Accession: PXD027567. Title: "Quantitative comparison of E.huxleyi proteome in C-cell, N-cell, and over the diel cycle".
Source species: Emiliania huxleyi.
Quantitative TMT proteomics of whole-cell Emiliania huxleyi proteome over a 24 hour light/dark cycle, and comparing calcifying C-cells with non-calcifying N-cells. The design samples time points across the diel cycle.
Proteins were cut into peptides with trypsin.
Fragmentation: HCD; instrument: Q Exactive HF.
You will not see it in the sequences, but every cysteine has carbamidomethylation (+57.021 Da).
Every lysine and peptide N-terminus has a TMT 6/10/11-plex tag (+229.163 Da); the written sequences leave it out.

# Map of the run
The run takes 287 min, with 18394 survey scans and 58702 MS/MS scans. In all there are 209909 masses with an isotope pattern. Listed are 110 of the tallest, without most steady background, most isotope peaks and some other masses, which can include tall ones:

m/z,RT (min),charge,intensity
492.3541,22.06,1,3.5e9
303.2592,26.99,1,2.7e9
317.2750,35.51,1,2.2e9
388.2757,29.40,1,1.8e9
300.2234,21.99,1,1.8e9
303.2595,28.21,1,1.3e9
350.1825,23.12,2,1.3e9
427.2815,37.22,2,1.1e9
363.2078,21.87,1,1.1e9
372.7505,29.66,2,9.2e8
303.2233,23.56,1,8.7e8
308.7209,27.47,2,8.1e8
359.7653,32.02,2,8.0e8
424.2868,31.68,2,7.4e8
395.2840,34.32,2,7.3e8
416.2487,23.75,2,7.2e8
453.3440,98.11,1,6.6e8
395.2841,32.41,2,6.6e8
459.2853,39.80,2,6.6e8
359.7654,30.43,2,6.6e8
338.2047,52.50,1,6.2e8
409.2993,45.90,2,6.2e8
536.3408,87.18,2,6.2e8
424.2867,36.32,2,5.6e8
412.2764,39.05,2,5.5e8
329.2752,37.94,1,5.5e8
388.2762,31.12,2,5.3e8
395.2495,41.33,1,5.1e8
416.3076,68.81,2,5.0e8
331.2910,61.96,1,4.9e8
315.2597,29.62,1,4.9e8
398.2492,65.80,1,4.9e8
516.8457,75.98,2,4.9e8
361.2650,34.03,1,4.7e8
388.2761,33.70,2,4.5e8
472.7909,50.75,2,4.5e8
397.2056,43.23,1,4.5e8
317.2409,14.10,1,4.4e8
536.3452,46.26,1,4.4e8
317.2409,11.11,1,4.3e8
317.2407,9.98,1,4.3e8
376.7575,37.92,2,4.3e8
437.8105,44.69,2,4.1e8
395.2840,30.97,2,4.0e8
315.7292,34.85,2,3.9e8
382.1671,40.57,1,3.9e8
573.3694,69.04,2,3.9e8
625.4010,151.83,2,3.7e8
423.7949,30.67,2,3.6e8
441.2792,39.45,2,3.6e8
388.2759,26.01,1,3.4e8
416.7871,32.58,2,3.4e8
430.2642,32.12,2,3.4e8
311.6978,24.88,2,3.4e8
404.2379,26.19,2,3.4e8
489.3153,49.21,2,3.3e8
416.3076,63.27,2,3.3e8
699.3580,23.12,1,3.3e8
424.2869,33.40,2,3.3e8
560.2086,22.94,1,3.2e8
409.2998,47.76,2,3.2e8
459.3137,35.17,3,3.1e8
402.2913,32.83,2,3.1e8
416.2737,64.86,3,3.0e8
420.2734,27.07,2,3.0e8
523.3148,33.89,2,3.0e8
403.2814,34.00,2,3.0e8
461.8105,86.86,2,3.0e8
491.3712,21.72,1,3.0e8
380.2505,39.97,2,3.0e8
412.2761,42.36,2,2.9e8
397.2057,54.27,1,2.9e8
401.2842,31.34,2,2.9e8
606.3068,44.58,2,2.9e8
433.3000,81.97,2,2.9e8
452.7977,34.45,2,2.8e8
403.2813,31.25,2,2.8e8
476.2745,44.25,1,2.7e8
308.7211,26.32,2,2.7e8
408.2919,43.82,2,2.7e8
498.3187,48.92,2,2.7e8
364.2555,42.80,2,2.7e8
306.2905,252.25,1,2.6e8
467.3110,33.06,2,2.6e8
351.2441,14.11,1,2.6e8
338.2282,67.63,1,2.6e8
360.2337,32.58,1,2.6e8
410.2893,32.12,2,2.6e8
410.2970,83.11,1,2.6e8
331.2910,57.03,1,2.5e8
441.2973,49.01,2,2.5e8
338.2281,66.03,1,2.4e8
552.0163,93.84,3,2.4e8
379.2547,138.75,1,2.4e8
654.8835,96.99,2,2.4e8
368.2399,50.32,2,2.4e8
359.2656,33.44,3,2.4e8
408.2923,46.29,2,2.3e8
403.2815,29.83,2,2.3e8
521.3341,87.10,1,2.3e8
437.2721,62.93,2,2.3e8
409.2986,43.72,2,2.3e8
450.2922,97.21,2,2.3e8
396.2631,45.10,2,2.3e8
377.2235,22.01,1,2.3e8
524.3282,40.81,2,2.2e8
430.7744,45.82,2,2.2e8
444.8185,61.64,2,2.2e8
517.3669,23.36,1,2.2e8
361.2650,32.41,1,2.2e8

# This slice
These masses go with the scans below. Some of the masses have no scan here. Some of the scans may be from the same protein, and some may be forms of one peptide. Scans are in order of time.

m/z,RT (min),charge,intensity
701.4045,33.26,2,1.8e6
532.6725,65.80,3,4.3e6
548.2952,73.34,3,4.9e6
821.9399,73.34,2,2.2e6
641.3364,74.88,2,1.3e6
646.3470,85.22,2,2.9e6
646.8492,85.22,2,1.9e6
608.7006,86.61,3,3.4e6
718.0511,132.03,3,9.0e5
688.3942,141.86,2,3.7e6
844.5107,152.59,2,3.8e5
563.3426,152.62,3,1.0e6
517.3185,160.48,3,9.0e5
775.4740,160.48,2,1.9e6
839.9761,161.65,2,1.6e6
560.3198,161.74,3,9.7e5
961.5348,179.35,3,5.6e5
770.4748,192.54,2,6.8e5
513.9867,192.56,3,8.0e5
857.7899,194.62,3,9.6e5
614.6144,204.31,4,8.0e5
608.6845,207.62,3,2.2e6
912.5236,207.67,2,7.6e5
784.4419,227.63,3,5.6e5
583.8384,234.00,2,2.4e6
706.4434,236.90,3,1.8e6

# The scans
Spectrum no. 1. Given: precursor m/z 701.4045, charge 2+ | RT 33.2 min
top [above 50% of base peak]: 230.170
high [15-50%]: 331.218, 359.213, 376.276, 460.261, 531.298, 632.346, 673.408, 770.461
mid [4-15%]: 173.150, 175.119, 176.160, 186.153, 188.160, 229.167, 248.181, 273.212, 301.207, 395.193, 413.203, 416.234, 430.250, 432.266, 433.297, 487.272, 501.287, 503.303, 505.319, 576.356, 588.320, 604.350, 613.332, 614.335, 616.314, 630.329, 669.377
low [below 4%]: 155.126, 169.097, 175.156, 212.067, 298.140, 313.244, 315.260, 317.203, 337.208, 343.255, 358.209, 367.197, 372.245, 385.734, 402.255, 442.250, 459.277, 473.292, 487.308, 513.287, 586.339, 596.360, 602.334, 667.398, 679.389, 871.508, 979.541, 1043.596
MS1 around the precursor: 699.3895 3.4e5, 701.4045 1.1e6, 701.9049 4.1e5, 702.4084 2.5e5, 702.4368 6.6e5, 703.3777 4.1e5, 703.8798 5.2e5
Top candidate: ETATPPAEK (99%)
Source protein: PPM-type phosphatase domain-containing protein (EMIHUDRAFT_436621, R1E4Z4)
Ion assignments:
- 169.097: int. PA
- 230.170: intact tag
- 298.140: int. PAE
- 331.218: a1
- 337.208: y4++
- 359.213: b1
- 367.197: int. ATPP
- 376.276: y1
- 385.734: y5++
- 395.193: int. PPAE
- 432.266: a2
- 442.250: b2-H2O
- 460.261: b2
- 487.308: y2-H2O
- 503.303: a3
- 505.319: y2
- 513.287: b3-H2O
- 531.298: b3
- 576.356: y3
- 604.350: a4
- 614.335: b4-H2O
- 632.346: b4
- 673.408: y4
- 770.461: y5
- 871.508: y6
- 1043.596: y8

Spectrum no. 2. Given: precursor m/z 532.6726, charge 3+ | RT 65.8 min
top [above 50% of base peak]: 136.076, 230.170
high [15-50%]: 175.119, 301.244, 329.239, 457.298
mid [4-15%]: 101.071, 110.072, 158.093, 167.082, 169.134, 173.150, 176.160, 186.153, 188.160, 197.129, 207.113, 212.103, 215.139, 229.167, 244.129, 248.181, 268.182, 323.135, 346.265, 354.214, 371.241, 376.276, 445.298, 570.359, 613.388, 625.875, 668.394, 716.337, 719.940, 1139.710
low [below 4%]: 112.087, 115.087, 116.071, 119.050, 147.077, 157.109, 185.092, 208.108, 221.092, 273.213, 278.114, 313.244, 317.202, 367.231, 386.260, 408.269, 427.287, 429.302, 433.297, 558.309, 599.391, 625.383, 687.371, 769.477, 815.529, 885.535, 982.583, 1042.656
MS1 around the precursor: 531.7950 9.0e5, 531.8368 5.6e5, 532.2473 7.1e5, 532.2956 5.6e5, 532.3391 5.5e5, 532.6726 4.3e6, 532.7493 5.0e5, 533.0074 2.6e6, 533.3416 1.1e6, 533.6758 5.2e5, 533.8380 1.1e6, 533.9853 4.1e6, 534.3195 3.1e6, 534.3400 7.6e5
Top candidate: VQPNLSKPVR (99%)
Source protein: Uncharacterized protein (EMIHUDRAFT_450994, R1E1C6)
Ion assignments:
- 101.071: imm(Q)
- 112.087: imm(R-NH3)
- 157.109: y1-H2O
- 158.093: y1-NH3
- 175.119: y1
- 230.170: intact tag
- 301.244: a1
- 329.239: b1
- 354.214: y3-NH3
- 371.241: y3
- 408.269: y5++
- 429.302: a2
- 457.298: b2
- 570.359: y8++
- 613.388: b7++
- 625.383: y9-H2O++
- 625.875: y9-NH3++
- 668.394: b4
- 769.477: int. PNLSK
- 815.529: y5
- 1042.656: y7
- 1139.710: y8

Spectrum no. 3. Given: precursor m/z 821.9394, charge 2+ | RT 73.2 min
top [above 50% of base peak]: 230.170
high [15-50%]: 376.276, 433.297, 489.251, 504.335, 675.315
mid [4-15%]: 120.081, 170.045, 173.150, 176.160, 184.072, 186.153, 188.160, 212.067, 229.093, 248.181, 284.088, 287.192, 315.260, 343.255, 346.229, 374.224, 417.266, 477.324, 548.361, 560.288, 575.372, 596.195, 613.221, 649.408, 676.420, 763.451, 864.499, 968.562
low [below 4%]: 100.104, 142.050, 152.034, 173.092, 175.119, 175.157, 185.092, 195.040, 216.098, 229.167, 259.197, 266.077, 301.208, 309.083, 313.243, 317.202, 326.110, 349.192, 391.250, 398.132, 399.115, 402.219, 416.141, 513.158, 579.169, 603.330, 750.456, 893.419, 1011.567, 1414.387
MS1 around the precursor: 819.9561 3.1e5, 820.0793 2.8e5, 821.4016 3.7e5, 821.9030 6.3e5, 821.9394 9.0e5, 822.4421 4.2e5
Top candidate: GSDADFATTATK (99%)
Source protein: PPM-type phosphatase domain-containing protein (EMIHUDRAFT_436621, R1E4Z4)
Ion assignments:
- 120.081: imm(F)
- 230.170: intact tag
- 259.197: a1
- 287.192: b1
- 346.229: a2
- 374.224: b2
- 376.276: y1
- 477.324: y2
- 489.251: b3
- 548.361: y3
- 560.288: b4
- 649.408: y4
- 675.315: b5
- 750.456: y5
- 893.419: b7
- 968.562: y7

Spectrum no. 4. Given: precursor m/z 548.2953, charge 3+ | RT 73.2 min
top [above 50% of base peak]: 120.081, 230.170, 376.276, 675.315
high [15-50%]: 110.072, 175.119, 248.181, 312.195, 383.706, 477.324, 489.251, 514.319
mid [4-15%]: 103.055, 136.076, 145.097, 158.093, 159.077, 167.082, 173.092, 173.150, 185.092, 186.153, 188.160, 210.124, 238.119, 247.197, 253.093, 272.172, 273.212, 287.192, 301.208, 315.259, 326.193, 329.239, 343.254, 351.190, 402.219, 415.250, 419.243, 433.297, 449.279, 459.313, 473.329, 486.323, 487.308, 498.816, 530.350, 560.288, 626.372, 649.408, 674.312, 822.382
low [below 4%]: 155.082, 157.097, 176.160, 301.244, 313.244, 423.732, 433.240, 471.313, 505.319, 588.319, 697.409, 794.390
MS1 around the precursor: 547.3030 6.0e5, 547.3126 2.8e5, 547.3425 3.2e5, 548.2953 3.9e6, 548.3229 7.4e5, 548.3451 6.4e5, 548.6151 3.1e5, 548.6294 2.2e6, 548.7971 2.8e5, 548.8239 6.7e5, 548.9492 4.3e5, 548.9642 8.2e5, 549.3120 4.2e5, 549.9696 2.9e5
The same neutral mass as scan 3, at another charge and at about the same time. Recurring here: that scan's b1, b3, b4, b5, y1, y2 and y4.
Top candidate: GSDADFATTATK (99%)
Source protein: PPM-type phosphatase domain-containing protein (EMIHUDRAFT_436621, R1E4Z4)
Ion assignments:
- 120.081: imm(F)
- 145.097: int. AT-CO
- 155.082: int. AT-H2O
- 173.092: int. AT
- 230.170: intact tag
- 287.192: b1
- 376.276: y1
- 459.313: y2-H2O
- 477.324: y2
- 489.251: b3
- 530.350: y3-H2O
- 560.288: b4
- 649.408: y4
- 675.315: b5
- 794.390: a6
- 822.382: b6

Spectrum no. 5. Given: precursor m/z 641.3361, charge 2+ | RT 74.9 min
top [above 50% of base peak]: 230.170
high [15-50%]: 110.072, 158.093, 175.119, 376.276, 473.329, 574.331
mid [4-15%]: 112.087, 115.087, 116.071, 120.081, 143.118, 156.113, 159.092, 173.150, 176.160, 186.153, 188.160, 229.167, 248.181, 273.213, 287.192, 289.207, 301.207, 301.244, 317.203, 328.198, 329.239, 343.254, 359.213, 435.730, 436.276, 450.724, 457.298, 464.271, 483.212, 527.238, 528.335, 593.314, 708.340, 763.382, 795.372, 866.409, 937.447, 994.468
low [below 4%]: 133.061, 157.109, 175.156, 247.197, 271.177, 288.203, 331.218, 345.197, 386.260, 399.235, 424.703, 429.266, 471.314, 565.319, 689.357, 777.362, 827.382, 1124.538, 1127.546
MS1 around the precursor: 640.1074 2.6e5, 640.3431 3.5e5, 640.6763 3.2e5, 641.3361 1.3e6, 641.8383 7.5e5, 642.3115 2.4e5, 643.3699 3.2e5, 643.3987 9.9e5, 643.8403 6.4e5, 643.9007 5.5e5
Top candidate: SFEDSAAGLR (99%)
Source protein: Acyl-CoA oxidase/dehydrogenase middle domain-containing protein (EMIHUDRAFT_450487, R1CQG5)
Ion assignments:
- 112.087: imm(R-NH3)
- 120.081: imm(F)
- 157.109: y1-H2O
- 158.093: y1-NH3
- 175.119: y1
- 230.170: intact tag
- 271.177: y2-NH3
- 288.203: y2
- 289.207: a1
- 317.203: b1
- 328.198: y3-NH3
- 399.235: y4-NH3
- 436.276: a2
- 464.271: b2
- 565.319: a3
- 574.331: y6
- 593.314: b3
- 689.357: y7
- 708.340: b4
- 777.362: b5-H2O
- 795.372: b5
- 866.409: b6
- 937.447: b7
- 994.468: b8

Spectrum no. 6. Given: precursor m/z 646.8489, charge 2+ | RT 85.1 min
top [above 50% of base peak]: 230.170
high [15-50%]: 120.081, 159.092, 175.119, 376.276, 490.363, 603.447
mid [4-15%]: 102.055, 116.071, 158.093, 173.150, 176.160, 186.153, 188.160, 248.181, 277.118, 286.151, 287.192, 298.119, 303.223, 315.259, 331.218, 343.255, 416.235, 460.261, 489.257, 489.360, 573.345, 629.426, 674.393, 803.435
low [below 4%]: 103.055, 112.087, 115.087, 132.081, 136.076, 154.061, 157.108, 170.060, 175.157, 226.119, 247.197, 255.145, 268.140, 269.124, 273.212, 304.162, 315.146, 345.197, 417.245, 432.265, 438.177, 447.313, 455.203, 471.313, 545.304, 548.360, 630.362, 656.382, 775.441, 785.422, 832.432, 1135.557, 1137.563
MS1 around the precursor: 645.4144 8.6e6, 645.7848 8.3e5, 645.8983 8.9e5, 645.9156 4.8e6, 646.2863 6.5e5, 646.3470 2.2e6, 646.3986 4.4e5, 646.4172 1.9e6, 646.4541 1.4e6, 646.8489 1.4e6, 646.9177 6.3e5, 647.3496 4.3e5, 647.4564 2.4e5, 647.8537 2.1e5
Top candidate: TELTEWQR as its M+1 isotope (99%)
Source protein: 15-cis-phytoene synthase (EHUX00137_LOCUS46159, A0A7S3X5S9)
Ion assignments:
- 102.055: imm(E)
- 112.087: imm(R-NH3)
- 157.108: y1-H2O
- 158.093: y1-NH3
- 159.092: imm(W)
- 175.119: y1
- 230.170: intact tag
- 286.151: y2-NH3
- 303.223: a1
- 331.218: b1
- 432.265: a2
- 460.261: b2
- 489.257: y3
- 573.345: b3
- 656.382: b4-H2O
- 674.393: b4
- 775.441: a5
- 785.422: b5-H2O
- 803.435: b5
- 832.432: y6

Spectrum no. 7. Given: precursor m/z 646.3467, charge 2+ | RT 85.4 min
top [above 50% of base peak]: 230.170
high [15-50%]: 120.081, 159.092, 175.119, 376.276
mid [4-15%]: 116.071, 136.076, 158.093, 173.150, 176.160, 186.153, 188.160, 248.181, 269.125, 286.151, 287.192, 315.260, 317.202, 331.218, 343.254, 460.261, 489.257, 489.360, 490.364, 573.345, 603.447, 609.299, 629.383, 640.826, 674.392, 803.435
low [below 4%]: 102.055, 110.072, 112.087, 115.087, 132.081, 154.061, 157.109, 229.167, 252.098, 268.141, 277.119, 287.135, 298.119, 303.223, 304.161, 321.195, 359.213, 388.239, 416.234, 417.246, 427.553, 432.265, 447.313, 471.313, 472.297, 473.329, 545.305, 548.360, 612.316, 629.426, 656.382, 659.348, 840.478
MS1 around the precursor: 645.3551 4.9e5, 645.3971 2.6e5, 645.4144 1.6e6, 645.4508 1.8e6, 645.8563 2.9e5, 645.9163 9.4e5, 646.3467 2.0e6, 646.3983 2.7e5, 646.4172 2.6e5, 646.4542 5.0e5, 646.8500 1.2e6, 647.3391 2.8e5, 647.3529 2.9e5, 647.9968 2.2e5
Top candidate: TELTEWQR (75%) or anything else (25%)
Source protein: 15-cis-phytoene synthase (EHUX00137_LOCUS46159, A0A7S3X5S9), if the peptide is right
Ion assignments:
- 102.055: imm(E)
- 112.087: imm(R-NH3)
- 157.109: y1-H2O
- 158.093: y1-NH3
- 159.092: imm(W)
- 175.119: y1
- 230.170: intact tag
- 286.151: y2-NH3
- 303.223: a1
- 331.218: b1
- 432.265: a2
- 460.261: b2
- 489.257: y3
- 573.345: b3
- 656.382: b4-H2O
- 674.392: b4
- 803.435: b5

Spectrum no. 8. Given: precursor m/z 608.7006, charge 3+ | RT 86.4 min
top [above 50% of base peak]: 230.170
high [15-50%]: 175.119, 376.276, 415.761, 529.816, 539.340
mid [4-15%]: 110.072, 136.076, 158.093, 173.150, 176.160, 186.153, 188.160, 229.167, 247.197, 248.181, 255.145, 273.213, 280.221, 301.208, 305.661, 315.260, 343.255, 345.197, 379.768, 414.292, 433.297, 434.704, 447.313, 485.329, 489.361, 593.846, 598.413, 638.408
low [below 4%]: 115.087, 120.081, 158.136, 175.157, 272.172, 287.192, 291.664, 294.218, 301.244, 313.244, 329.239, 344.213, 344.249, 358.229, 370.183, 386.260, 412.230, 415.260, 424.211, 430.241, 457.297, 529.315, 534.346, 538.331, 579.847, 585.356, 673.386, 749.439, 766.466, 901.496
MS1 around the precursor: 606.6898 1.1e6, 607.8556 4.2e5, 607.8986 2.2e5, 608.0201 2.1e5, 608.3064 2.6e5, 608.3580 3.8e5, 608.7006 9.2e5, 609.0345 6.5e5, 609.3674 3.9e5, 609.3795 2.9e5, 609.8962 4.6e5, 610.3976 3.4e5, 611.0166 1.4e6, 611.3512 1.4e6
Top candidate: KQDLDQVYK (99%)
Source protein: Uncharacterized protein (EMIHUDRAFT_450994, R1E1C6)
Ion assignments:
- 136.076: imm(Y)
- 230.170: intact tag
- 294.218: b1++
- 376.276: y1
- 415.761: b3++
- 529.816: b5++
- 539.340: y2
- 593.846: b6++
- 638.408: y3
- 749.439: y4-NH3
- 766.466: y4

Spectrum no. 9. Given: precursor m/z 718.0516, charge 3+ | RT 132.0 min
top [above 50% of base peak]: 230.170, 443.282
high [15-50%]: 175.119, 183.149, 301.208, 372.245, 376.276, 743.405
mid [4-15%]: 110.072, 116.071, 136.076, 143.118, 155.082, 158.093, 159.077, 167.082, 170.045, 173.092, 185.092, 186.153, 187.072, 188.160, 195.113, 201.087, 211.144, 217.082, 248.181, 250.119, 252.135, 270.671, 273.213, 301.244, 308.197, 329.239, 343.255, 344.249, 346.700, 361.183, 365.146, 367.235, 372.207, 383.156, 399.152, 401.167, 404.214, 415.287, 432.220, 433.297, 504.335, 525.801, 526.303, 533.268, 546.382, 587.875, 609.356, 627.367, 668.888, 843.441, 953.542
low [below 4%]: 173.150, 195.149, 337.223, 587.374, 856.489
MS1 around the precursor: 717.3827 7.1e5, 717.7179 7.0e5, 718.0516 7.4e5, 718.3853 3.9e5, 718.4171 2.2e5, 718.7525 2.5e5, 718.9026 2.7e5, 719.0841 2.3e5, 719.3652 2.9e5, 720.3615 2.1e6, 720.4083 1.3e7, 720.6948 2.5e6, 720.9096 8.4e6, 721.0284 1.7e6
Top candidate: AAAPSTDAEGPPLPLTAGER as its M+2 isotope (99%)
Source protein: 15-cis-phytoene synthase (EHUX00137_LOCUS46159, A0A7S3X5S9)
Ion assignments:
- 155.082: int. GP
- 158.093: y1-NH3
- 159.077: int. DA-CO
- 167.082: int. PS-H2O
- 173.092: int. TA
- 175.119: y1
- 183.149: int. PL-CO
- 185.092: int. PS
- 187.072: int. DA
- 195.113: int. PP
- 201.087: int. AE
- 211.144: int. PL
- 217.082: int. TD
- 230.170: intact tag
- 252.135: int. GPP
- 273.213: a1
- 301.208: b1
- 308.197: int. PPL
- 344.249: a2
- 361.183: y3
- 372.207: y7++
- 372.245: b2
- 401.167: int. PSTD
- 415.287: a3
- 432.220: y4
- 443.282: b3
- 525.801: y10++
- 526.303: y10++ isotope
- 533.268: y5
- 609.356: b5-H2O
- 627.367: b5
- 743.405: y7
- 843.441: b7
- 856.489: y8
- 953.542: y9

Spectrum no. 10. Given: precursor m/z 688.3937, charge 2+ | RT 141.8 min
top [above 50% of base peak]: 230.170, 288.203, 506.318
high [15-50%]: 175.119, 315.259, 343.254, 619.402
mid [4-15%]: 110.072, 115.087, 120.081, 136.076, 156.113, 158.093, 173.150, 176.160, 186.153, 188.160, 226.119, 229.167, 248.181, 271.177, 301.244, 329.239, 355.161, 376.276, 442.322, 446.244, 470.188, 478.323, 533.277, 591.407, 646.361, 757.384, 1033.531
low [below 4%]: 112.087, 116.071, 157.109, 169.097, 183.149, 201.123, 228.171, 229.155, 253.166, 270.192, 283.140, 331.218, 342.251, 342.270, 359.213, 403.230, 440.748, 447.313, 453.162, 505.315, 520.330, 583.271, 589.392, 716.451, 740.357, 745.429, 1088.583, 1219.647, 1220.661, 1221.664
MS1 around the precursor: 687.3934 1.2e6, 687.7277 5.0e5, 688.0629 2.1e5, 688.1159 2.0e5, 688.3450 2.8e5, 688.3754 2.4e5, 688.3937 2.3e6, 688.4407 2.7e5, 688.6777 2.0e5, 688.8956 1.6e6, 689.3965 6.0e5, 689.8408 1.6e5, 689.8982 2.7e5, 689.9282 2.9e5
Top candidate: IYIPQEDLR (99%)
Source protein: 15-cis-phytoene synthase (EHUX00137_LOCUS46159, A0A7S3X5S9)
Ion assignments:
- 112.087: imm(R-NH3)
- 136.076: imm(Y)
- 157.109: y1-H2O
- 158.093: y1-NH3
- 175.119: y1
- 226.119: int. PQ
- 230.170: intact tag
- 270.192: y2-H2O
- 271.177: y2-NH3
- 288.203: y2
- 315.259: a1
- 343.254: b1
- 355.161: int. PQE
- 403.230: y3
- 470.188: int. PQED
- 478.323: a2
- 506.318: b2
- 583.271: int. PQEDL
- 591.407: a3
- 619.402: b3
- 716.451: b4
- 740.357: y6-NH3
- 757.384: y6
- 1033.531: y8
- 1088.583: b7

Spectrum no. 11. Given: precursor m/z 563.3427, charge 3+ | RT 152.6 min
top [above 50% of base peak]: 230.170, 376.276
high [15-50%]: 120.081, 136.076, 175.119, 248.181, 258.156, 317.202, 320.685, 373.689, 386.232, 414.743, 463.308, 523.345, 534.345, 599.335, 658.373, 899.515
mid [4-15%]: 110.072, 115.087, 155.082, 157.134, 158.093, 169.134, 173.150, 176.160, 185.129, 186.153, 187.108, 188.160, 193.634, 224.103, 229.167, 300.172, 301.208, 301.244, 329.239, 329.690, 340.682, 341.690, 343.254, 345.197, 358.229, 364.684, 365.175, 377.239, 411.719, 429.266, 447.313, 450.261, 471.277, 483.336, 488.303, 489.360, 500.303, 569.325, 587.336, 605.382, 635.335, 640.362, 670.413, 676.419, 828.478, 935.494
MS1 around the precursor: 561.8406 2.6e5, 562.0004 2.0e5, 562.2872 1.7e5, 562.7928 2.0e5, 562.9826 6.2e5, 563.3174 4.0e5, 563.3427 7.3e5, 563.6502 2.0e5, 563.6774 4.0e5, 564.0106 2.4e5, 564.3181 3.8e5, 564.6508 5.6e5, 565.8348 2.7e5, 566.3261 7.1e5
Top candidate: QAASALGALAAASK (99%)
Source protein: RING-type domain-containing protein (EMIHUDRAFT_457623, R1EW46)
Ion assignments:
- 230.170: intact tag
- 358.229: b1
- 376.276: y1
- 429.266: b2
- 463.308: y2
- 500.303: b3
- 534.345: y3
- 569.325: b4-H2O
- 587.336: b4
- 605.382: y4
- 640.362: b5-H2O
- 658.373: b5
- 676.419: y5
- 828.478: b7
- 899.515: b8

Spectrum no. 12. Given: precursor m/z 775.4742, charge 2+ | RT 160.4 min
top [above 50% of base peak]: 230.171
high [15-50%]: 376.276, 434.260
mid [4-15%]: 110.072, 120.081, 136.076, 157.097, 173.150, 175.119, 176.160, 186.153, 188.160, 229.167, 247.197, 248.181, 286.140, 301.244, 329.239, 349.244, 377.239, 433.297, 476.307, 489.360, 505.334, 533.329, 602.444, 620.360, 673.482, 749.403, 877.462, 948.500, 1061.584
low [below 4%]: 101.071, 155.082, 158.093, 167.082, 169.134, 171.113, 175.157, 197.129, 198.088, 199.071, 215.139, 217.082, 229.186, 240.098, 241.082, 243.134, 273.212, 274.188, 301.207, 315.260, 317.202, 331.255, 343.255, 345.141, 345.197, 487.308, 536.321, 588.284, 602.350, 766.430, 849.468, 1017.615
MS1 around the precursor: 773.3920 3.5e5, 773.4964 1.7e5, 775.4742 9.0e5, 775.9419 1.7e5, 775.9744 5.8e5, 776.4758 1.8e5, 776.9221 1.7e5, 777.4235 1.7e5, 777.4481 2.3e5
Top candidate: FGVSEQALIK (99%)
Source protein: 15-cis-phytoene synthase (EHUX00137_LOCUS46159, A0A7S3X5S9)
Ion assignments:
- 101.071: imm(Q)
- 120.081: imm(F)
- 230.171: intact tag
- 345.141: int. SEQ
- 349.244: a1
- 376.276: y1
- 377.239: b1
- 434.260: b2
- 489.360: y2
- 505.334: a3
- 533.329: b3
- 602.350: b4-H2O
- 602.444: y3
- 620.360: b4
- 673.482: y4
- 749.403: b5
- 849.468: a6
- 877.462: b6
- 948.500: b7
- 1017.615: y7
- 1061.584: b8

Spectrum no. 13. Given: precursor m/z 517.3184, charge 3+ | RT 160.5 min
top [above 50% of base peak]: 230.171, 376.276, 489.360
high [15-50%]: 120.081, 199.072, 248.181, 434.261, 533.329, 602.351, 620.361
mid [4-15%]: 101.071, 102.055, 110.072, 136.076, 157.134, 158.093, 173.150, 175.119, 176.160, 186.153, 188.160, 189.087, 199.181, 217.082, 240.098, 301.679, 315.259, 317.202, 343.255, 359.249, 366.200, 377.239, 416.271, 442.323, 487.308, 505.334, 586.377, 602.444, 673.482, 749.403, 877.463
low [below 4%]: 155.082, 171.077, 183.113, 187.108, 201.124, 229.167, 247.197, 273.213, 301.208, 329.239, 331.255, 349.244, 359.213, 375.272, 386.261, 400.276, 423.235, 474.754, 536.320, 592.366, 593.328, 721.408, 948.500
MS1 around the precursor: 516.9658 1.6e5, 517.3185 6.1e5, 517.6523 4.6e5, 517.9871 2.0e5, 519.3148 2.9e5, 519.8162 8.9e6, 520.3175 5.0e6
The same neutral mass as scan 12, in a different charge state and at about the same time. Shared peaks include scan 12's b4, b5, b6, b7, y1, y2, y3 and y4.
Top candidate: FGVSEQALIK (99%)
Source protein: 15-cis-phytoene synthase (EHUX00137_LOCUS46159, A0A7S3X5S9)
Ion assignments:
- 101.071: imm(Q)
- 102.055: imm(E)
- 120.081: imm(F)
- 187.108: int. VS
- 189.087: int. SE-CO
- 199.072: int. SE-H2O
- 217.082: int. SE
- 230.171: intact tag
- 349.244: a1
- 359.249: y1-NH3
- 376.276: y1
- 377.239: b1
- 434.261: b2
- 489.360: y2
- 505.334: a3
- 533.329: b3
- 592.366: a4
- 602.351: b4-H2O
- 602.444: y3
- 620.361: b4
- 673.482: y4
- 721.408: a5
- 749.403: b5
- 877.463: b6
- 948.500: b7

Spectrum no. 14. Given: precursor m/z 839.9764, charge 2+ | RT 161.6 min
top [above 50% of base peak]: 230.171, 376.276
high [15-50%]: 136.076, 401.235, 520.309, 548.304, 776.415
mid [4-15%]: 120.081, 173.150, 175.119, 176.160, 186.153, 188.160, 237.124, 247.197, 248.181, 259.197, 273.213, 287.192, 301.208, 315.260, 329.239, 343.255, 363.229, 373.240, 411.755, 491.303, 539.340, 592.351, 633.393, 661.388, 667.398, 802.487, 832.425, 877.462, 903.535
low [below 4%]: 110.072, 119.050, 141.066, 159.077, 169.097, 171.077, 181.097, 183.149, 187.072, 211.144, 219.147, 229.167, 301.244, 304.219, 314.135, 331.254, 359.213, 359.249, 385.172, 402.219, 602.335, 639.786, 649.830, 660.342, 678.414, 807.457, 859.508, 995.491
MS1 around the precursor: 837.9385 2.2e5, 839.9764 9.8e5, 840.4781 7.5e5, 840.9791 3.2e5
Top candidate: GNFLDTPITDK (99%)
Source protein: PPM-type phosphatase domain-containing protein (EMIHUDRAFT_436621, R1E4Z4)
Ion assignments:
- 120.081: imm(F)
- 183.149: int. PI-CO
- 211.144: int. PI
- 230.171: intact tag
- 259.197: a1
- 287.192: b1
- 314.135: int. DTP
- 359.249: y1-NH3
- 373.240: a2
- 376.276: y1
- 401.235: b2
- 491.303: y2
- 520.309: a3
- 548.304: b3
- 592.351: y3
- 633.393: a4
- 661.388: b4
- 776.415: b5
- 802.487: y5
- 877.462: b6
- 903.535: y6

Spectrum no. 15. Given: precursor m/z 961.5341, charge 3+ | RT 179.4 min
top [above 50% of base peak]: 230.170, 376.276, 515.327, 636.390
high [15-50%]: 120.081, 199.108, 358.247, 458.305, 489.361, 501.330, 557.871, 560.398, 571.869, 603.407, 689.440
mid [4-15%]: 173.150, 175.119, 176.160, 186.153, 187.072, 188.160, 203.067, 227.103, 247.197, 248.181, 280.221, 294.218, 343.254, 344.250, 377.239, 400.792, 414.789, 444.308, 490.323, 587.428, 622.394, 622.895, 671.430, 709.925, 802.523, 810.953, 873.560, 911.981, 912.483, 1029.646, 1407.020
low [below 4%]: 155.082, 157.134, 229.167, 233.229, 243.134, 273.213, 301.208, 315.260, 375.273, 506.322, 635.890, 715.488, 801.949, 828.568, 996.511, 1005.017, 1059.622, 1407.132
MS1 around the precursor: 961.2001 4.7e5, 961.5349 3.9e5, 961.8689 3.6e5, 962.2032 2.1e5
Top candidate: KQLSNLEFSDSDGEALEAIK as its M+1 isotope (99%)
Source protein: Uncharacterized protein (EMIHUDRAFT_450994, R1E1C6)
Ion assignments:
- 120.081: imm(F)
- 187.072: int. GE
- 203.067: int. SD
- 230.170: intact tag
- 243.134: int. LE
- 294.218: b1++
- 358.247: b2++
- 376.276: y1
- 414.789: b3++
- 458.305: b4++
- 489.361: y2
- 506.322: b5-H2O++
- 515.327: b5++
- 560.398: y3
- 571.869: b6++
- 587.428: b1
- 636.390: b7++
- 671.430: y4-H2O
- 689.440: y4
- 709.925: b8++
- 715.488: b2
- 801.949: b10-H2O++
- 802.523: y5
- 810.953: b10++
- 828.568: b3
- 873.560: y6
- 911.981: b12++
- 912.483: b12++ isotope
- 996.511: b14-NH3++
- 1005.017: b14++
- 1029.646: b5
- 1059.622: y8

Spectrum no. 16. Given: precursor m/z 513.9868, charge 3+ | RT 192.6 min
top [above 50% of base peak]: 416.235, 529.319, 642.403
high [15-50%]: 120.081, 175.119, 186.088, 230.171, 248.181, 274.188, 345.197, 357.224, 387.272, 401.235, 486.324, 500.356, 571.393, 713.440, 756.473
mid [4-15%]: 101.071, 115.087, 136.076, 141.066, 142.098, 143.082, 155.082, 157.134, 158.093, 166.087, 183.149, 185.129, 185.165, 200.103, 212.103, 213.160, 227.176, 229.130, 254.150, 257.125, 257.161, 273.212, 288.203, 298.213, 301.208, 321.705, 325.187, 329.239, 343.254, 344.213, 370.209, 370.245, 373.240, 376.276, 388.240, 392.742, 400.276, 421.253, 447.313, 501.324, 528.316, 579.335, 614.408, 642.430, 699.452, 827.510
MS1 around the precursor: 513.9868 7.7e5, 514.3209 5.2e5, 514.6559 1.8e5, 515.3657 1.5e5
Top candidate: DALLAAGGAALLVR (99%)
Source protein: RING-type domain-containing protein (EMIHUDRAFT_457623, R1EW46)
Ion assignments:
- 115.087: int. AA-CO
- 143.082: int. AA
- 157.134: int. AL-CO
- 158.093: y1-NH3
- 175.119: y1
- 185.129: int. AL
- 185.165: int. LV-CO
- 186.088: int. AGG
- 200.103: int. AAG
- 213.160: int. LV
- 227.176: int. LL
- 230.171: intact tag
- 257.125: int. AAGG
- 257.161: y2-NH3
- 274.188: y2
- 298.213: int. ALL
- 345.197: b1
- 370.245: y3-NH3
- 387.272: y3
- 388.240: a2
- 416.235: b2
- 500.356: y4
- 501.324: a3
- 529.319: b3
- 571.393: y5
- 614.408: a4
- 642.403: b4
- 642.430: y6
- 699.452: y7
- 713.440: b5
- 756.473: y8
- 827.510: y9

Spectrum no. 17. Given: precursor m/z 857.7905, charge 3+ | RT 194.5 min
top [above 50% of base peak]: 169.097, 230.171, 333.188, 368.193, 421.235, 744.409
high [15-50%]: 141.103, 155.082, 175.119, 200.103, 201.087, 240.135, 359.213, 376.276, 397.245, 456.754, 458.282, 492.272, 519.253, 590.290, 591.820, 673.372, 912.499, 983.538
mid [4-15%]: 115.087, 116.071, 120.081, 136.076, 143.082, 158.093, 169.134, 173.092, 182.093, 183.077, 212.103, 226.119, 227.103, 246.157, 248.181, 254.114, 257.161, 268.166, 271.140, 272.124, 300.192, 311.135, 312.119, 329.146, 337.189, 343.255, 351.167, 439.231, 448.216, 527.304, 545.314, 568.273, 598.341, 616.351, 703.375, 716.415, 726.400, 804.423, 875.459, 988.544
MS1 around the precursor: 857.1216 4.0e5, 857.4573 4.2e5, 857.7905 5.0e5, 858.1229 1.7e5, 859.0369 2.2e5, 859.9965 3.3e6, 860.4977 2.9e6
Top candidate: EVSAGAPAAQAEAAGAIATLAADSAR as its M+2 isotope (99%)
Source protein: RING-type domain-containing protein (EMIHUDRAFT_457623, R1EW46)
Ion assignments:
- 115.087: int. AA-CO
- 141.103: int. AP-CO
- 143.082: int. AA
- 155.082: int. AT-H2O
- 158.093: y1-NH3
- 169.097: int. AP
- 173.092: int. AT
- 175.119: y1
- 183.077: int. AE-H2O
- 200.103: int. AQ
- 201.087: int. AE
- 226.119: int. GAP
- 230.171: intact tag
- 240.135: int. APA
- 246.157: y2
- 254.114: int. AEA-H2O
- 271.140: int. AAQ
- 272.124: int. AEA
- 311.135: int. QAE-H2O
- 329.146: int. QAE
- 333.188: y3
- 359.213: b1
- 368.193: int. PAAQ
- 439.231: int. PAAQA
- 448.216: y4
- 458.282: b2
- 519.253: y5
- 527.304: b3-H2O
- 545.314: b3
- 568.273: int. PAAQAE
- 590.290: y6
- 598.341: b4-H2O
- 616.351: b4
- 673.372: b5
- 703.375: y7
- 716.415: a6
- 726.400: b6-H2O
- 744.409: b6
- 804.423: y8
- 875.459: y9
- 912.499: b8
- 983.538: b9
- 988.544: y10

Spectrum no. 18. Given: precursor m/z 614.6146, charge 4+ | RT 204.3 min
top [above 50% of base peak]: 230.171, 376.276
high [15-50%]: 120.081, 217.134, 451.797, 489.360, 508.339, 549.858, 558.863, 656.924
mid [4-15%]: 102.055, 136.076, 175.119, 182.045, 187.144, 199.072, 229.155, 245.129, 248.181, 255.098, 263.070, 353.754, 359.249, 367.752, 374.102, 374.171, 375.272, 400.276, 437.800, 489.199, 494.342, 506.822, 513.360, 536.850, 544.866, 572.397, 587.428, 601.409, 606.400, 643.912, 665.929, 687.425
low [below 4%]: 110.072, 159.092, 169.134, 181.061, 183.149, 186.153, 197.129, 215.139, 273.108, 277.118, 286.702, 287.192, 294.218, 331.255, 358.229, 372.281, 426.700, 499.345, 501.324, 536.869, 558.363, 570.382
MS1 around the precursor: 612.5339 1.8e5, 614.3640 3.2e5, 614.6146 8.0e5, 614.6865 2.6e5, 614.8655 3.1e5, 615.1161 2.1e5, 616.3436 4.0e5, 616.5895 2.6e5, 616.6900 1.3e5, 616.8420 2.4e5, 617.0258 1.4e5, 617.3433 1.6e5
Top candidate: KFPALTITPFEDM(+15.99)IK as its M+1 isotope (95%)
Source protein: 15-cis-phytoene synthase (EHUX00137_LOCUS46159, A0A7S3X5S9)
Ion assignments:
- 102.055: imm(E)
- 120.081: imm(F)
- 187.144: int. LT-CO
- 197.129: int. LT-H2O
- 215.139: int. LT
- 217.134: int. FP-CO
- 230.171: intact tag
- 245.129: int. FP
- 263.070: int. DM(+15.99)
- 277.118: int. FE
- 294.218: b1++
- 359.249: y1-NH3
- 367.752: b2++
- 374.171: int. PFE
- 376.276: y1
- 451.797: b4++
- 489.199: int. PFED
- 489.360: y2
- 508.339: b5++
- 549.858: b6-H2O++
- 558.863: b6++
- 572.397: y3-CH4SO
- 587.428: b1
- 606.400: b7-H2O++
- 656.924: b8-H2O++
- 665.929: b8++
- 687.425: y4-CH4SO

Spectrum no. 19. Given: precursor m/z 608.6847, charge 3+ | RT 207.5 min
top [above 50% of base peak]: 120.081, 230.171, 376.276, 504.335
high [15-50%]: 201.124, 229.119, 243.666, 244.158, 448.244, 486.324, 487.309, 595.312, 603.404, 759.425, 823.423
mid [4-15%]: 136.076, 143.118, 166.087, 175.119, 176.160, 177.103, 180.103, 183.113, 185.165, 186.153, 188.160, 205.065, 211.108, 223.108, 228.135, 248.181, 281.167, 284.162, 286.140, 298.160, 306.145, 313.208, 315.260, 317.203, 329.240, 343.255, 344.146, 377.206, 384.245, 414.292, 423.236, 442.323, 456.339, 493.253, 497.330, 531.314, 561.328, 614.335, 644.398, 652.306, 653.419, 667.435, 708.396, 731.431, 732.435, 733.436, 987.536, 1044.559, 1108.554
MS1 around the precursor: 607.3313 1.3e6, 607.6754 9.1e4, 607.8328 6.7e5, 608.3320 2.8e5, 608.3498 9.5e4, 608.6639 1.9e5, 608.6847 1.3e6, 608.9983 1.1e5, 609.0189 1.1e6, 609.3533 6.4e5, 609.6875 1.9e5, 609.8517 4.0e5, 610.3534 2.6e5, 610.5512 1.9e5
Top candidate: M(+15.99)AFLDLDGLVQK (99%)
Source protein: Uncharacterized protein (EMIHUDRAFT_450994, R1E1C6)
Ion assignments:
- 120.081: imm(F)
- 201.124: int. LD-CO
- 228.135: int. VQ
- 229.119: int. LD
- 230.171: intact tag
- 244.158: y2-NH3++
- 286.140: int. LDG
- 344.146: int. DLD
- 376.276: y1
- 377.206: b1
- 384.245: b2-CH4SO
- 448.244: b2
- 486.324: y2-H2O
- 487.309: y2-NH3
- 504.335: y2
- 531.314: b3-CH4SO
- 595.312: b3
- 603.404: y3
- 644.398: b4-CH4SO
- 708.396: b4
- 759.425: b5-CH4SO
- 823.423: b5
- 987.536: b7-CH4SO
- 1044.559: b8-CH4SO
- 1108.554: b8

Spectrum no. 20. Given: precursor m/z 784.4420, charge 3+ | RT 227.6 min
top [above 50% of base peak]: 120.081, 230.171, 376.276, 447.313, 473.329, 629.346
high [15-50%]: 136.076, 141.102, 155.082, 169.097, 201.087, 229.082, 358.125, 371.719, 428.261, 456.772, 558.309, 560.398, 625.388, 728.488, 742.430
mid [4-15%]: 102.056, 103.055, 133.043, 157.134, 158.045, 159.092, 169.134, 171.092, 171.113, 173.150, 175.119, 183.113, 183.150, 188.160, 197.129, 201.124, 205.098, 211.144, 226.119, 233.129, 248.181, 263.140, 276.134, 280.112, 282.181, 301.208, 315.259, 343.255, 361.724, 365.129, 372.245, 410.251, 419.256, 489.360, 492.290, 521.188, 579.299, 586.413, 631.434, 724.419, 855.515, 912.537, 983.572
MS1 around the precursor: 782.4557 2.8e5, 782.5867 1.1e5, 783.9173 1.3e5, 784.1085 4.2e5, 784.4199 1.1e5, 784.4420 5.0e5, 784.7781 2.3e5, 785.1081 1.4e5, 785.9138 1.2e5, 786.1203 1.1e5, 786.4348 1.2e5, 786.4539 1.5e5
Top candidate: AAGEALLGAFGACFGPAIAK as its M+1 isotope (99%)
Source protein: RING-type domain-containing protein (EMIHUDRAFT_457623, R1EW46)
Ion assignments:
- 102.056: imm(E)
- 120.081: imm(F)
- 133.043: imm(C(cam))
- 226.119: int. GPA
- 230.171: intact tag
- 276.134: int. GAF
- 282.181: int. PAI
- 301.208: b1
- 365.129: int. CFG
- 372.245: b2
- 376.276: y1
- 447.313: y2
- 558.309: b4
- 560.398: y3
- 629.346: b5
- 631.434: y4
- 724.419: b6-H2O
- 728.488: y5
- 742.430: b6
- 855.515: b7
- 912.537: b8
- 983.572: b9

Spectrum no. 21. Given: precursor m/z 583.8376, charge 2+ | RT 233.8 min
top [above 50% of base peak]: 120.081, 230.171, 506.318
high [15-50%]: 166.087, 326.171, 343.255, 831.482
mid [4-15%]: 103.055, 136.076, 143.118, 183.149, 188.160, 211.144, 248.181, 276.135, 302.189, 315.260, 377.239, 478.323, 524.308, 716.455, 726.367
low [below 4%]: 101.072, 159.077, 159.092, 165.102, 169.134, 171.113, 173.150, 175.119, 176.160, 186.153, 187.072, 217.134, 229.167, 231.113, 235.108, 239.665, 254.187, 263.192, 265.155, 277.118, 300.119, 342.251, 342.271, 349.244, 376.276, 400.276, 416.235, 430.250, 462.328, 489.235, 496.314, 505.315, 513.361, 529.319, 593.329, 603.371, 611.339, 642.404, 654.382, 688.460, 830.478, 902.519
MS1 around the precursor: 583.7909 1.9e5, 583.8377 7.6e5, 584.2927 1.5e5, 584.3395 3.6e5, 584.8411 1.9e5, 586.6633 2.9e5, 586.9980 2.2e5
Top candidate: unknown

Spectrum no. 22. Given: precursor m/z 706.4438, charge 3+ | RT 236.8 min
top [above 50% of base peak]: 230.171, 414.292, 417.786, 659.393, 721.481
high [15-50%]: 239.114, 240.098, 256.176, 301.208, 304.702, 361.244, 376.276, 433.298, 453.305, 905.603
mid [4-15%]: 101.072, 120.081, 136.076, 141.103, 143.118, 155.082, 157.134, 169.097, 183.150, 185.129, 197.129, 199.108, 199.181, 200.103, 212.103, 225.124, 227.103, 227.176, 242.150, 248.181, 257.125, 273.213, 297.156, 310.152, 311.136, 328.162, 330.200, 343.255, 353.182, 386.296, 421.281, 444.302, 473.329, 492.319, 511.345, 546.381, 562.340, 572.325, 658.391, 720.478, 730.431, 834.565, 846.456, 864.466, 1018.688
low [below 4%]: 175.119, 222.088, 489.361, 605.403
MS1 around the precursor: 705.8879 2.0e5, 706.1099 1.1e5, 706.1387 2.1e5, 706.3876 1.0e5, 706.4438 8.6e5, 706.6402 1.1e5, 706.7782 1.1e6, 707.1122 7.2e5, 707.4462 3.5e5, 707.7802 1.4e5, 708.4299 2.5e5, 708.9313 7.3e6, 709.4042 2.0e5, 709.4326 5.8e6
Top candidate: ALPPLLALLQQAPEGK (99%)
Source protein: RING-type domain-containing protein (EMIHUDRAFT_457623, R1EW46)
Ion assignments:
- 101.072: imm(Q)
- 141.103: int. AP-CO
- 157.134: int. LA-CO
- 169.097: int. AP
- 185.129: int. LA
- 199.108: int. PE-CO
- 199.181: int. LL-CO
- 200.103: int. QA
- 227.103: int. PE
- 227.176: int. LL
- 230.171: intact tag
- 242.150: int. LQ
- 257.125: int. QQ
- 273.213: a1
- 297.156: int. QAP
- 301.208: b1
- 328.162: int. QQA
- 330.200: y4++
- 376.276: y1
- 386.296: a2
- 414.292: b2
- 421.281: int. LPPL
- 433.298: y2
- 492.319: int. PPLLA
- 511.345: b3
- 562.340: y3
- 605.403: int. PPLLAL
- 659.393: y4
- 721.481: b5
- 730.431: y5
- 834.565: b6
- 905.603: b7
- 1018.688: b8

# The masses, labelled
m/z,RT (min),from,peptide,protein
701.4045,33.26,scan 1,ETATPPAEK,PPM-type phosphatase domain-containing protein (R1E4Z4)
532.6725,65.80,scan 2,VQPNLSKPVR,Uncharacterized protein (R1E1C6)
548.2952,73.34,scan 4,GSDADFATTATK,PPM-type phosphatase domain-containing protein (R1E4Z4)
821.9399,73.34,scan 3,GSDADFATTATK,PPM-type phosphatase domain-containing protein (R1E4Z4)
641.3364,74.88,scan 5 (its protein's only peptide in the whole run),SFEDSAAGLR,Acyl-CoA oxidase/dehydrogenase middle domain-containing protein (R1CQG5) (rests on one peptide)
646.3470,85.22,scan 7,TELTEWQR (uncertain),"15-cis-phytoene synthase (A0A7S3X5S9), if the peptide is right"
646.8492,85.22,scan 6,TELTEWQR as its M+1 isotope,15-cis-phytoene synthase (A0A7S3X5S9)
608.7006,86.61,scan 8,KQDLDQVYK,Uncharacterized protein (R1E1C6)
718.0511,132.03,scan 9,AAAPSTDAEGPPLPLTAGER as its M+2 isotope,15-cis-phytoene synthase (A0A7S3X5S9)
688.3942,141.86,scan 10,IYIPQEDLR,15-cis-phytoene synthase (A0A7S3X5S9)
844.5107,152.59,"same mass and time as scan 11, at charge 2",QAASALGALAAASK,RING-type domain-containing protein (R1EW46)
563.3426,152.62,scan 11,QAASALGALAAASK,RING-type domain-containing protein (R1EW46)
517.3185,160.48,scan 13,FGVSEQALIK,15-cis-phytoene synthase (A0A7S3X5S9)
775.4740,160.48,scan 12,FGVSEQALIK,15-cis-phytoene synthase (A0A7S3X5S9)
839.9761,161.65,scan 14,GNFLDTPITDK,PPM-type phosphatase domain-containing protein (R1E4Z4)
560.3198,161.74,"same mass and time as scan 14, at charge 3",GNFLDTPITDK,PPM-type phosphatase domain-containing protein (R1E4Z4)
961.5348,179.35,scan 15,KQLSNLEFSDSDGEALEAIK as its M+1 isotope,Uncharacterized protein (R1E1C6)
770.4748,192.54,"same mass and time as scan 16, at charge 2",DALLAAGGAALLVR,RING-type domain-containing protein (R1EW46)
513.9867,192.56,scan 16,DALLAAGGAALLVR,RING-type domain-containing protein (R1EW46)
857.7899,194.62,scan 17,EVSAGAPAAQAEAAGAIATLAADSAR as its M+2 isotope,RING-type domain-containing protein (R1EW46)
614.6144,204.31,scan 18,KFPALTITPFEDM(+15.99)IK as its M+1 isotope,15-cis-phytoene synthase (A0A7S3X5S9)
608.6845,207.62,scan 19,M(+15.99)AFLDLDGLVQK,Uncharacterized protein (R1E1C6)
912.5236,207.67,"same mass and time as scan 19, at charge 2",M(+15.99)AFLDLDGLVQK,Uncharacterized protein (R1E1C6)
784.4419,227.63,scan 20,AAGEALLGAFGACFGPAIAK as its M+1 isotope,RING-type domain-containing protein (R1EW46)
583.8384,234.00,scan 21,unassigned,-
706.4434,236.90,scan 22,ALPPLLALLQQAPEGK,RING-type domain-containing protein (R1EW46)

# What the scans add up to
- Scans 1, 3, 4 and 14: 3 peptides of PPM-type phosphatase domain-containing protein (EMIHUDRAFT_436621, R1E4Z4). These scans cover residues 2-12, 89-100 and 177-185 of its 228 residues.
- Scans 2, 8, 15 and 19: 4 peptides of Uncharacterized protein (EMIHUDRAFT_450994, R1E1C6). These scans cover residues 96-115, 134-142 and 144-165 of its 176 residues.
- Scans 6, 9, 10, 12, 13 and 18: 5 peptides of 15-cis-phytoene synthase (EHUX00137_LOCUS46159, A0A7S3X5S9). These scans cover residues 83-102, 181-188, 212-226, 302-310 and 312-321 of its 408 residues. Scan 7 may belong here too.
- Scans 11, 16, 17, 20 and 22: 5 peptides of RING-type domain-containing protein (EMIHUDRAFT_457623, R1EW46). These scans cover residues 122-137, 207-246, 274-287 and 366-385 of its 573 residues.